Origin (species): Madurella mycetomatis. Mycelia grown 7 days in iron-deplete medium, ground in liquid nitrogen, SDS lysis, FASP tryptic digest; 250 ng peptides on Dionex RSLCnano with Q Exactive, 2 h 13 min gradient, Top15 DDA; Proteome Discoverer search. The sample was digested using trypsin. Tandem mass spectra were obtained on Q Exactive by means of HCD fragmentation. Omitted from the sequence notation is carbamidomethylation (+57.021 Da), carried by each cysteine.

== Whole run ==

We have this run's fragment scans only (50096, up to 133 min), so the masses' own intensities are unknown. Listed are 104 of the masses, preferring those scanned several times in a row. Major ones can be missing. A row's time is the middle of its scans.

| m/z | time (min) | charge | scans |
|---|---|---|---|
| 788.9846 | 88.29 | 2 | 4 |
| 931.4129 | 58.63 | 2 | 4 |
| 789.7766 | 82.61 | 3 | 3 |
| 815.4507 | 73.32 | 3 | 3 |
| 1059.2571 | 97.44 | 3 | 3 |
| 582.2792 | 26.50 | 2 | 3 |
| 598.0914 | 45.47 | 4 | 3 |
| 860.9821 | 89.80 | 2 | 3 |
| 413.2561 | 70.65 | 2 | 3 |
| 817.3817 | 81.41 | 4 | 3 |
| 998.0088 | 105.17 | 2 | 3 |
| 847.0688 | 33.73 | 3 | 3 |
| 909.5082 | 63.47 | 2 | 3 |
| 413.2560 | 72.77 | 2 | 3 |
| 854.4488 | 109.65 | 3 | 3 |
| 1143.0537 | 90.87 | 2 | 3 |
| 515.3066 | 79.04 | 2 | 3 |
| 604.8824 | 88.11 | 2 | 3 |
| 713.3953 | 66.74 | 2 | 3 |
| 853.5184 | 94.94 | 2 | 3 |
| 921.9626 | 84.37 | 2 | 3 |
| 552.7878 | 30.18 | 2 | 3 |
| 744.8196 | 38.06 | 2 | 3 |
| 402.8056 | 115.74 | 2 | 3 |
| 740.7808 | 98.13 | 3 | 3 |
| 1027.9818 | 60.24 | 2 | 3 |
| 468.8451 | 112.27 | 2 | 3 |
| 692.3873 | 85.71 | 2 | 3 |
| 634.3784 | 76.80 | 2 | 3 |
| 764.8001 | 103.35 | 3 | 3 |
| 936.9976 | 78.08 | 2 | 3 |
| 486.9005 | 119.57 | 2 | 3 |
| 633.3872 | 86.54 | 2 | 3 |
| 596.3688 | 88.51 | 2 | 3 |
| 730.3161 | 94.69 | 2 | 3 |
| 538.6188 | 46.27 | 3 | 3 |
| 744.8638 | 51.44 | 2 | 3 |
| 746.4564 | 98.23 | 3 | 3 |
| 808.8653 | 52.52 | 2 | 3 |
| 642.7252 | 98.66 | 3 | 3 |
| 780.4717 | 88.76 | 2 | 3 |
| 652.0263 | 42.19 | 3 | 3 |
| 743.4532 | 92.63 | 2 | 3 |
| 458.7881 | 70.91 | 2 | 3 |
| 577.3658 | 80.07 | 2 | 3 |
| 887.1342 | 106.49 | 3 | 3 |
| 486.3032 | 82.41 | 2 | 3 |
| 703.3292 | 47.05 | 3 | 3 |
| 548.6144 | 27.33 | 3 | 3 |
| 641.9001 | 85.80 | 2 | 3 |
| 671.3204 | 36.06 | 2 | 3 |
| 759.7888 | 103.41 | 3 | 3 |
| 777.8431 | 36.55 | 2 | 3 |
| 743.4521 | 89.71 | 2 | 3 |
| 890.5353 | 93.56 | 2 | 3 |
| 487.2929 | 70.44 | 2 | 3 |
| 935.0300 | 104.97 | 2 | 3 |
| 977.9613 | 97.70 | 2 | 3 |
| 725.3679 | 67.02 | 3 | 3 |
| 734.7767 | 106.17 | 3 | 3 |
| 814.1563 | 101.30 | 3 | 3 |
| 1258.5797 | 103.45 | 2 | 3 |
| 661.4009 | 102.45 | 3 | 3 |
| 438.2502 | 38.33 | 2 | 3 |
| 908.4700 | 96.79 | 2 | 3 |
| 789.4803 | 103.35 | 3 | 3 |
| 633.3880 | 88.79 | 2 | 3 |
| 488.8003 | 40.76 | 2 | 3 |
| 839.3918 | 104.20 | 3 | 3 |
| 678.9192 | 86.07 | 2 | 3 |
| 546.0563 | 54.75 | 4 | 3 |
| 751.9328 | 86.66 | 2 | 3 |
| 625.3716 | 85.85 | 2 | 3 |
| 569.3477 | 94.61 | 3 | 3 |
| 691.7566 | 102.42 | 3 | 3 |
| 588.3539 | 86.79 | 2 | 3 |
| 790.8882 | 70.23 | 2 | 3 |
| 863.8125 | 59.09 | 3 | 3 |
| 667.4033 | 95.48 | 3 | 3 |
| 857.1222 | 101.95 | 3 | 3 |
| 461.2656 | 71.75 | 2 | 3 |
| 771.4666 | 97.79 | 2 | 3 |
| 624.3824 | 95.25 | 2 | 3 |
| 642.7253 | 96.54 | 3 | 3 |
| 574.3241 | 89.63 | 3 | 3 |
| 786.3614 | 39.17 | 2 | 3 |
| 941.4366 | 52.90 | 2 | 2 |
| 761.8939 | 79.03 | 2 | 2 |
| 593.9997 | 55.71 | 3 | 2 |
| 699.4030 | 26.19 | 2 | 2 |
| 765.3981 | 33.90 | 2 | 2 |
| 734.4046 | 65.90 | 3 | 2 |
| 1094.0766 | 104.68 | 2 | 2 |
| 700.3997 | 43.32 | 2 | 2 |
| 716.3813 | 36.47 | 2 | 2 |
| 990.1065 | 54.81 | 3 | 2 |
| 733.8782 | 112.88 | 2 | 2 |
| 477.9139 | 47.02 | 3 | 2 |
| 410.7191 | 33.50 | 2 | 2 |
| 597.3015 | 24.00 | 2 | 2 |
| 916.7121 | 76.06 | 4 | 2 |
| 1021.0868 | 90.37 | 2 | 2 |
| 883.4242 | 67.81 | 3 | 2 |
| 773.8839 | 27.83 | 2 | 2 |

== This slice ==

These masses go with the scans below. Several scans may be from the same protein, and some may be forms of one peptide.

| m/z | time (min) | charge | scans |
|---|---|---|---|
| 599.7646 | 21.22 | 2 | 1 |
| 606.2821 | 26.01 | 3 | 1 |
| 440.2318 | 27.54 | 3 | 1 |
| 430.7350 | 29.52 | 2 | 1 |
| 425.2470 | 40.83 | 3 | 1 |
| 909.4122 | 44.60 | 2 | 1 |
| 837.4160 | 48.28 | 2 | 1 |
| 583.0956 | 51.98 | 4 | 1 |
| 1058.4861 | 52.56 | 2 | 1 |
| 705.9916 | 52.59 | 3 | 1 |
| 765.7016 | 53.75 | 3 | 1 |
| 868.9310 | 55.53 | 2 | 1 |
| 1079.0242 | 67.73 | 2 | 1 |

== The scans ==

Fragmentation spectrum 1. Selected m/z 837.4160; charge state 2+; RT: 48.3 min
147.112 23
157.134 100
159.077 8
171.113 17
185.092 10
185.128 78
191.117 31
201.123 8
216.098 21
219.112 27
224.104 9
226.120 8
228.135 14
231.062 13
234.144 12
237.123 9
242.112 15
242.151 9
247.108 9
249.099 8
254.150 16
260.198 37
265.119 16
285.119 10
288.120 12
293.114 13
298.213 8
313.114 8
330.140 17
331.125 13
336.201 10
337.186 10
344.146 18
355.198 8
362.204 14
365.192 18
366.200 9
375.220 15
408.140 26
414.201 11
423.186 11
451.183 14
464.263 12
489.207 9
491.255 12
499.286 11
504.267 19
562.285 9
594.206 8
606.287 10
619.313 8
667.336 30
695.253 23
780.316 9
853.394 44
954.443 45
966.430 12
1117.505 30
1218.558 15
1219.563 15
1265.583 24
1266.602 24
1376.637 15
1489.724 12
Assigned peaks: 157.134 (a2) | 185.128 (b2) | 954.443 (y8) | 853.394 (y7) | 260.198 (y2) | 667.336 (y5) | 1117.505 (y9) | 408.140 (internal YED) | 147.112 (y1) | 504.267 (y4) | 171.113 (internal LG) | 265.119 (internal TY) | 1376.637 (y12) | 1219.563 (y10 isotope) | 375.220 (y3) | 1218.558 (y10) | 451.183 (internal YTGE) | 293.114 (internal EY) | 288.120 (internal TGE) | 1489.724 (y13) | 423.186 (internal GTTY) | 237.123 (internal TY-CO) | 247.108 (internal TY-H2O) | 159.077 (internal GT) | 298.213 (b3)
Best candidate: AILGTTYTGEYEDIK [high]
Protein: Glutamate decarboxylase (MMYC01_207939, A0A175W3E5)

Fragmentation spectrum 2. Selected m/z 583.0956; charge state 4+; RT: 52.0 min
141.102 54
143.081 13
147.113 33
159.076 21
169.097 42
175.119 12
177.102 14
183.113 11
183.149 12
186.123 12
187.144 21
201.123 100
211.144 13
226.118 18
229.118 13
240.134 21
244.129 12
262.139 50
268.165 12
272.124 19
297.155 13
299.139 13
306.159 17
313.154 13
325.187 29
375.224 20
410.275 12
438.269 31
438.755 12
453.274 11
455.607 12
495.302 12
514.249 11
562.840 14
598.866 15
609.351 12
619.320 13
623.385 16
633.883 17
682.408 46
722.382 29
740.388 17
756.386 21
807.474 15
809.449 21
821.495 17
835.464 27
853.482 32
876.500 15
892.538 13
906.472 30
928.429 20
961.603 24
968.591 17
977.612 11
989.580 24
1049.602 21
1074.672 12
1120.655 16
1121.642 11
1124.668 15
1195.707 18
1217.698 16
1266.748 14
Assigned peaks: 262.139 (y2) | 682.408 (y14 2+) | 147.113 (y1) | 853.482 (b9) | 438.269 (internal PLGGI) | 722.382 (b8-H2O) | 325.187 (internal PLGG) | 835.464 (b9-H2O) | 240.134 (internal PAA) | 375.224 (y3) | 1195.707 (y12) | 740.388 (b8) | 968.591 (y9) | 633.883 (y13 2+) | 1124.668 (y11) | 1266.748 (y13) | 562.840 (y11 2+) | 297.155 (internal PAAG) | 244.129 (y2-H2O) | 268.165 (internal PLG)
Best candidate: ETGKPLGGIIPAAGVGRPGLIIDK [fairly high]
Protein: 3-hydroxyacyl-CoA dehydrogenase type-2 (MMYC01_200356, A0A175WJK9)

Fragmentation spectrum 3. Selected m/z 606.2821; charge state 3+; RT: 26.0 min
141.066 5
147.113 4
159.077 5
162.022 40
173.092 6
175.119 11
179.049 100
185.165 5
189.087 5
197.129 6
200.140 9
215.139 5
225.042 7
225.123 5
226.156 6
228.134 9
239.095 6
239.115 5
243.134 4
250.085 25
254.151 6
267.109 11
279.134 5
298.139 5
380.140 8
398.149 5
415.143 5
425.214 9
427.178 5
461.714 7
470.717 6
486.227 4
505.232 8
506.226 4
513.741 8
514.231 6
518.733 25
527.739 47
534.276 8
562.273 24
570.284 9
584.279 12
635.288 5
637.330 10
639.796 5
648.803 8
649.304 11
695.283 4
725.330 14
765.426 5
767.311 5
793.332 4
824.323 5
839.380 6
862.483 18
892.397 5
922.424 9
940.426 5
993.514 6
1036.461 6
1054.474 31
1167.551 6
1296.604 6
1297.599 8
Assigned peaks: 862.483 (y7) | 267.109 (b2) | 175.119 (y1) | 637.330 (y5) | 380.140 (b3-H2O) | 993.514 (y8) | 239.115 (a2) | 824.323 (b7) | 765.426 (y6) | 398.149 (b3) | 695.283 (b6)
Best candidate: HEMPEAEMPKEVAYR [fairly high]
Protein: Glutamate decarboxylase (MMYC01_207939, A0A175W3E5)

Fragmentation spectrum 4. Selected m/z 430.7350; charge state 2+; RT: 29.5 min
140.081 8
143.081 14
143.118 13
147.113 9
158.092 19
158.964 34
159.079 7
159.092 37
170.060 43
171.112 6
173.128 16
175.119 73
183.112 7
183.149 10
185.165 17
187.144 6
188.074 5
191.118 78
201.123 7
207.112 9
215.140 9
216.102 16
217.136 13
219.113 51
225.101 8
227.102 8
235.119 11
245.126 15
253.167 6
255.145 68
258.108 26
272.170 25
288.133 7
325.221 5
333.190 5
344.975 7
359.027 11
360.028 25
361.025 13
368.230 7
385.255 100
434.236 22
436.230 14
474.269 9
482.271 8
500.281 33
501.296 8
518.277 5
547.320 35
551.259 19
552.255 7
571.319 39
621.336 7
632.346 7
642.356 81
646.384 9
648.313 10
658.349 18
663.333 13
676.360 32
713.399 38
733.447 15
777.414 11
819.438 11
Assigned peaks: 385.255 (y3) | 642.356 (y6) | 191.118 (a2) | 175.119 (y1) | 255.145 (y2-NH3) | 219.113 (b2) | 571.319 (y5) | 713.399 (y7) | 500.281 (y4) | 258.108 (internal AAD) | 272.170 (y2) | 158.092 (y1-NH3) | 143.081 (internal AA) | 482.271 (y4-H2O) | 368.230 (y3-NH3)
Best candidate: FAAADLPR [high]
Protein: Glutamate decarboxylase (MMYC01_207939, A0A175W3E5)

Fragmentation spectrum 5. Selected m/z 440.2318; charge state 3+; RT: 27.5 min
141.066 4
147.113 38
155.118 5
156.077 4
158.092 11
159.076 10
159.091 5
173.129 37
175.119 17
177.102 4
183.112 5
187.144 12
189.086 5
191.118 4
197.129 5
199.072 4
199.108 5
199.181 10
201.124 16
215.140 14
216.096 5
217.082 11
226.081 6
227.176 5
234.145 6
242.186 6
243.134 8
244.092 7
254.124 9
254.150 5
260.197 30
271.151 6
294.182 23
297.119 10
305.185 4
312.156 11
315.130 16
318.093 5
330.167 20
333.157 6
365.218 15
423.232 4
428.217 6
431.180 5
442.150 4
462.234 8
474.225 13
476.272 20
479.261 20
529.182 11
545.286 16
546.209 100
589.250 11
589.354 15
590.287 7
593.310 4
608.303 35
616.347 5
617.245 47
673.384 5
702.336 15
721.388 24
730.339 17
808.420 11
Assigned peaks: 546.209 (b4) | 617.245 (b5) | 147.113 (y1) | 260.197 (y2) | 476.272 (y4) | 330.167 (internal ITD) | 730.339 (b6) | 702.336 (a6) | 589.354 (y5) | 529.182 (b4-NH3) | 589.250 (a5) | 312.156 (internal ITD-H2O) | 254.124 (b2-NH3) | 242.186 (y2-H2O) | 271.151 (b2) | 216.096 (b3 2+) | 431.180 (b3)
Best candidate: NRCDALITDIK [high]
Protein: Glutamate decarboxylase (MMYC01_207939, A0A175W3E5)

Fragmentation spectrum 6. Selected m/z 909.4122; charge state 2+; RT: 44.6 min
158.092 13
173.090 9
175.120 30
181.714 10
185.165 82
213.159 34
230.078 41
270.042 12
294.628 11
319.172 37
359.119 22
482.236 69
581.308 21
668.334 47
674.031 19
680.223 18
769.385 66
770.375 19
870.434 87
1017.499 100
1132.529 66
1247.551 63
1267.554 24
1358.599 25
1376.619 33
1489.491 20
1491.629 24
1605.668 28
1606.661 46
Assigned peaks: 1017.499 (y9) | 870.434 (y8) | 185.165 (a2) | 482.236 (y4) | 769.385 (y7) | 1132.529 (y10) | 1247.551 (y11) | 668.334 (y6) | 1606.661 (y14 isotope) | 230.078 (internal ND) | 319.172 (y3) | 213.159 (b2) | 1376.619 (y12) | 175.120 (y1) | 1605.668 (y14) | 1358.599 (y12-H2O) | 1491.629 (y13) | 359.119 (internal NDE) | 581.308 (y5) | 158.092 (y1-NH3)
Best candidate: LVNDEDDFTTSVYGSR [high]
Protein: Glutamate decarboxylase (MMYC01_207939, A0A175W3E5)

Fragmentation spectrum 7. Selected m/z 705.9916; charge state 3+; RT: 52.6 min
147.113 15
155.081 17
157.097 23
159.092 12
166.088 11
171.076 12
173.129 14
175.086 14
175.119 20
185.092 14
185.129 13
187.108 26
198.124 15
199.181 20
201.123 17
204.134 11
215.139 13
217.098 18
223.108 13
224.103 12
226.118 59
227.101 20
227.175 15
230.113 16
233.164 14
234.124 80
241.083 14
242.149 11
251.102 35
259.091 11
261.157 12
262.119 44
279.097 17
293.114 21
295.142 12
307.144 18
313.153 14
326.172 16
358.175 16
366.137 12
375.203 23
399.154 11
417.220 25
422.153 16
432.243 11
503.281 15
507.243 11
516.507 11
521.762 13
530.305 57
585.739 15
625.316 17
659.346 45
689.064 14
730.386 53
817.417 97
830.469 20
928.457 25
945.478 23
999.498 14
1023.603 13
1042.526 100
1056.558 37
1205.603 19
Assigned peaks: 1042.526 (y9) | 817.417 (y7) | 234.124 (a2) | 226.118 (internal PQ) | 530.305 (y4) | 730.386 (y6) | 659.346 (y5) | 262.119 (b2) | 251.102 (internal DY-CO) | 928.457 (y8-NH3) | 417.220 (y3) | 375.203 (b3) | 945.478 (y8) | 293.114 (internal YE) | 175.119 (y1) | 1205.603 (y10) | 279.097 (internal DY) | 422.153 (internal YEE) | 358.175 (b3-NH3) | 198.124 (internal PQ-CO) | 313.153 (internal PQS) | 241.083 (internal EE-H2O) | 521.762 (y9 2+) | 295.142 (internal PQS-H2O) | 242.149 (internal IQ) | 259.091 (internal EE)
Best candidate: NFIDYEEYPQSAEIQNR [high]
Protein: Glutamate decarboxylase (MMYC01_207939, A0A175W3E5)

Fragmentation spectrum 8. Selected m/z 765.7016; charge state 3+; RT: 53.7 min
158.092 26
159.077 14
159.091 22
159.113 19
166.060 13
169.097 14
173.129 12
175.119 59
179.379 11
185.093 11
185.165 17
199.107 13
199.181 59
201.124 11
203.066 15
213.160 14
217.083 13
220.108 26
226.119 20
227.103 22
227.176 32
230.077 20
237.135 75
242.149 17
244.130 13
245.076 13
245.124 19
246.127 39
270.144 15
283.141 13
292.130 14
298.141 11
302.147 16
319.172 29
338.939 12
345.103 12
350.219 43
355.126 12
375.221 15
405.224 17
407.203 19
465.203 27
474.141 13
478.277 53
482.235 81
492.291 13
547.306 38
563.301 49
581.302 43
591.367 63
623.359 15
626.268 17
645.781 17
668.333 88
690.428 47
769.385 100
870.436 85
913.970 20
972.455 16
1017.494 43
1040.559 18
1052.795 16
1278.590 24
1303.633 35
Compared with scan 6, the neutral mass is about 477.27 Da heavier. Shared peaks include that scan's y1, y3, y4, y5, y6, y7, y8 and y9. Moved by the same mass: that scan's b2 to 690.428 (b6 here).
Assigned peaks: 769.385 (y7) | 668.333 (y6) | 870.436 (y8) | 482.235 (y4) | 237.135 (b2) | 591.367 (b5) | 175.119 (y1) | 478.277 (b4) | 563.301 (y5-H2O) | 690.428 (b6) | 1017.494 (y9) | 581.302 (y5) | 350.219 (b3) | 319.172 (y3) | 465.203 (y4-NH3) | 158.092 (y1-NH3) | 1278.590 (b11) | 230.077 (internal ND) | 245.124 (y2-NH3) | 185.165 (internal LV-CO) | 242.149 (internal LQ) | 302.147 (y3-NH3) | 213.160 (internal LV) | 245.076 (internal DE) | 217.083 (internal DE-CO) | 492.291 (internal HLQL)
Best candidate: VHLQLVNDEDDFTTSVYGSR [high]
Protein: Glutamate decarboxylase (MMYC01_207939, A0A175W3E5)

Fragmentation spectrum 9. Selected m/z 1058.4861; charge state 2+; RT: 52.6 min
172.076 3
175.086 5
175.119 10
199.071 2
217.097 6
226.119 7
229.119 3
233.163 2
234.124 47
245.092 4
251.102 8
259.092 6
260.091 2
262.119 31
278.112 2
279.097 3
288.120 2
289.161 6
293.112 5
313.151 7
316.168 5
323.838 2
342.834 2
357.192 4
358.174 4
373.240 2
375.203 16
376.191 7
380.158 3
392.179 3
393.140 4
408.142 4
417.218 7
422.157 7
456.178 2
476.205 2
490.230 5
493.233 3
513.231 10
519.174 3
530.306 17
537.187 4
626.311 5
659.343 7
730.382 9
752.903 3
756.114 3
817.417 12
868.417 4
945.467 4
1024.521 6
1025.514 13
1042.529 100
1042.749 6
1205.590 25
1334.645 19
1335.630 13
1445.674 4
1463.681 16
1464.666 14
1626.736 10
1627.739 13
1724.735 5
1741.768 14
The same neutral mass as scan 7, at another charge and at about the same time. Shared peaks include scan 7's y3, y4, y5, y6, y7, y8, y9 and y10.
Assigned peaks: 1042.529 (y9) | 234.124 (a2) | 262.119 (b2) | 1205.590 (y10) | 1334.645 (y11) | 530.306 (y4) | 1463.681 (y12) | 375.203 (b3) | 1741.768 (y14) | 1627.739 (y13 isotope) | 817.417 (y7) | 175.119 (y1) | 513.231 (internal PQSAE) | 1626.736 (y13) | 730.382 (y6) | 251.102 (internal DY-CO) | 659.343 (y5) | 422.157 (internal YEE) | 417.218 (y3) | 226.119 (internal PQ) | 313.151 (internal PQS) | 289.161 (y2) | 259.092 (internal EE) | 1024.521 (y9-H2O) | 293.112 (internal YE) | 1724.735 (y14-NH3) | 490.230 (b4) | 626.311 (internal PQSAEI) | 408.142 (internal DYE) | 358.174 (b3-NH3) | 945.467 (y8) | 357.192 (b3-H2O) | 1445.674 (y12-H2O) | 245.092 (b2-NH3) | 229.119 (internal ID) | 392.179 (internal IDY) | 279.097 (internal DY) | 288.120 (internal SAE)
Best candidate: NFIDYEEYPQSAEIQNR [high]
Protein: Glutamate decarboxylase (MMYC01_207939, A0A175W3E5)

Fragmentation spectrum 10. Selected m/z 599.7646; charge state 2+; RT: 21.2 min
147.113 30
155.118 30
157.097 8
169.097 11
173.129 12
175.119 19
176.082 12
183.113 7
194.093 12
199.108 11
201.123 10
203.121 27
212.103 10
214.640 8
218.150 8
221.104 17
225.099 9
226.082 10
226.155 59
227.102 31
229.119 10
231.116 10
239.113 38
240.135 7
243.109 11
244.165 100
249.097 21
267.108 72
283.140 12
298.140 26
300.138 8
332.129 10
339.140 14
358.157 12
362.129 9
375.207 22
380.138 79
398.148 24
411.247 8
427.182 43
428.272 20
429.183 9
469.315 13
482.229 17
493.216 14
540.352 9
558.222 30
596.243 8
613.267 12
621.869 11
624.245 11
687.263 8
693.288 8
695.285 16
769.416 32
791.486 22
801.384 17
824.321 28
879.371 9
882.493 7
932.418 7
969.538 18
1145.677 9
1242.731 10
Against scan 3, the neutral mass is about 618.31 Da lighter. The peaks in common include scan 3's b2, b3, b6 and b7. Shifted by that mass: scan 3's y6 to 147.113 (y1 here), y7 to 244.165 (y2 here), y8 to 375.207 (y3 here).
Assigned peaks: 244.165 (y2) | 380.138 (b3-H2O) | 267.108 (b2) | 226.155 (y2-H2O) | 427.182 (internal PEAE) | 239.113 (a2) | 147.113 (y1) | 558.222 (internal PEAEM) | 824.321 (b7) | 298.140 (internal PEA) | 398.148 (b3) | 375.207 (y3) | 249.097 (b2-H2O) | 801.384 (y7) | 695.285 (b6) | 339.140 (b6-H2O 2+) | 624.245 (b5) | 332.129 (internal AEM) | 429.183 (internal MPEA) | 932.418 (y8)
Best candidate: HEMPEAEMPK [high]
Protein: Glutamate decarboxylase (MMYC01_207939, A0A175W3E5)

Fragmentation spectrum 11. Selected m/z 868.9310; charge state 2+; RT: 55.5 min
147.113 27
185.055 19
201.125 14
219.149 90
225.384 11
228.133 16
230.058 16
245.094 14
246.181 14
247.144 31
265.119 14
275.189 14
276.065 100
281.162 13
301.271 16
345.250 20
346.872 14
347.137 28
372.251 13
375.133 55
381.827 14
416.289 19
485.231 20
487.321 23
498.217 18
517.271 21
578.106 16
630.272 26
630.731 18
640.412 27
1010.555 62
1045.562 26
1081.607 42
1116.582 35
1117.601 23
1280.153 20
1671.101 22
Assigned peaks: 219.149 (a2) | 375.133 (internal VCD) | 1116.582 (y11) | 247.144 (b2) | 147.113 (y1) | 1045.562 (y10) | 487.321 (y5) | 345.250 (y3) | 416.289 (y4) | 246.181 (y2)
Best candidate: FVCDVADTDNIAAVVK [high]
Protein: 3-hydroxyacyl-CoA dehydrogenase type-2 (MMYC01_200356, A0A175WJK9)

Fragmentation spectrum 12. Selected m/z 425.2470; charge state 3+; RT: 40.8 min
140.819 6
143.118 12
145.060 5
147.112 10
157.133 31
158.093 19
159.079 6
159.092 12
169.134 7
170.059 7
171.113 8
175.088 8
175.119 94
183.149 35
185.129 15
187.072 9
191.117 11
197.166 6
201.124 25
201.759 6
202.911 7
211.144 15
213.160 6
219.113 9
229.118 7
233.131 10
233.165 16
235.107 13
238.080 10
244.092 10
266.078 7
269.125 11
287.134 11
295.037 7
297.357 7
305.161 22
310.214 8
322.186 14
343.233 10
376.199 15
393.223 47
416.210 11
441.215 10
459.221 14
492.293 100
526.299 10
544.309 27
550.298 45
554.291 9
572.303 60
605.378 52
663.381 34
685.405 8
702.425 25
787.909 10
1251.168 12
Assigned peaks: 492.293 (y4) | 175.119 (y1) | 572.303 (b6) | 605.378 (y5) | 393.223 (y3) | 183.149 (internal LP-CO) | 544.309 (a6) | 702.425 (y6) | 305.161 (y2-NH3) | 158.093 (y1-NH3) | 211.144 (internal LP) | 376.199 (y3-NH3) | 322.186 (y2) | 459.221 (b5) | 143.118 (internal GL-CO) | 191.117 (internal AF-CO) | 441.215 (b5-H2O) | 244.092 (internal GEG) | 187.072 (internal GE) | 219.113 (internal AF) | 554.291 (b6-H2O) | 310.214 (internal PLV) | 685.405 (y6-NH3) | 171.113 (internal GL) | 213.160 (internal LV) | 145.060 (internal SG)
Best candidate: KSGEGLPLVAFR [high]
Protein: Glutamate decarboxylase (MMYC01_207939, A0A175W3E5)

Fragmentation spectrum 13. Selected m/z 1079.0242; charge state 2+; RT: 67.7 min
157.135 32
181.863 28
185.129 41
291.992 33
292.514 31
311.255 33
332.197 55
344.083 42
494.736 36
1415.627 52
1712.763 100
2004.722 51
Assigned peaks: 1712.763 (y16) | 332.197 (b3) | 1415.627 (y13) | 185.129 (b2) | 157.135 (a2)
Best candidate: ALFLPEASDYIASSGEETTR [low]
Protein: Hydrolase nit2 (MMYC01_205076, A0A175W3T3), if the peptide is right

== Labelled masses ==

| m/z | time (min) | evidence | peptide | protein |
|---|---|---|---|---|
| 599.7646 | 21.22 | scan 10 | HEMPEAEMPK | Glutamate decarboxylase (A0A175W3E5) |
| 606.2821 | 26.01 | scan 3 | HEMPEAEMPKEVAYR | Glutamate decarboxylase (A0A175W3E5) |
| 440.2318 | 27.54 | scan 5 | NRCDALITDIK | Glutamate decarboxylase (A0A175W3E5) |
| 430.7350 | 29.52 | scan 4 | FAAADLPR | Glutamate decarboxylase (A0A175W3E5) |
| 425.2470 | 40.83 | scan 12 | KSGEGLPLVAFR | Glutamate decarboxylase (A0A175W3E5) |
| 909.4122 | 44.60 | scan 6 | LVNDEDDFTTSVYGSR | Glutamate decarboxylase (A0A175W3E5) |
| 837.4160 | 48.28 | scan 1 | AILGTTYTGEYEDIK | Glutamate decarboxylase (A0A175W3E5) |
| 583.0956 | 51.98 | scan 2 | ETGKPLGGIIPAAGVGRPGLIIDK | 3-hydroxyacyl-CoA dehydrogenase type-2 (A0A175WJK9) |
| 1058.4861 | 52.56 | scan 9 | NFIDYEEYPQSAEIQNR | Glutamate decarboxylase (A0A175W3E5) |
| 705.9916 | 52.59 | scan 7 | NFIDYEEYPQSAEIQNR | Glutamate decarboxylase (A0A175W3E5) |
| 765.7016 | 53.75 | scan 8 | VHLQLVNDEDDFTTSVYGSR | Glutamate decarboxylase (A0A175W3E5) |
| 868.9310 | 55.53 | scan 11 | FVCDVADTDNIAAVVK | 3-hydroxyacyl-CoA dehydrogenase type-2 (A0A175WJK9) |
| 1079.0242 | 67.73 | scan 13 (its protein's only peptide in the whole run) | ALFLPEASDYIASSGEETTR (uncertain) | Hydrolase nit2 (A0A175W3T3), if the peptide is right (rests on one peptide) |

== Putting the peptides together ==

- Scans 1, 3, 4, 5, 6, 7, 8, 9, 10 and 12: 9 peptides of Glutamate decarboxylase (MMYC01_207939, A0A175W3E5). These scans cover residues 24-66, 105-121, 232-246, 389-400 and 451-461 of its 517 residues.
- Scans 2 and 11: 2 peptides of 3-hydroxyacyl-CoA dehydrogenase type-2 (MMYC01_200356, A0A175WJK9). These scans cover residues 56-71 and 79-102 of its 262 residues.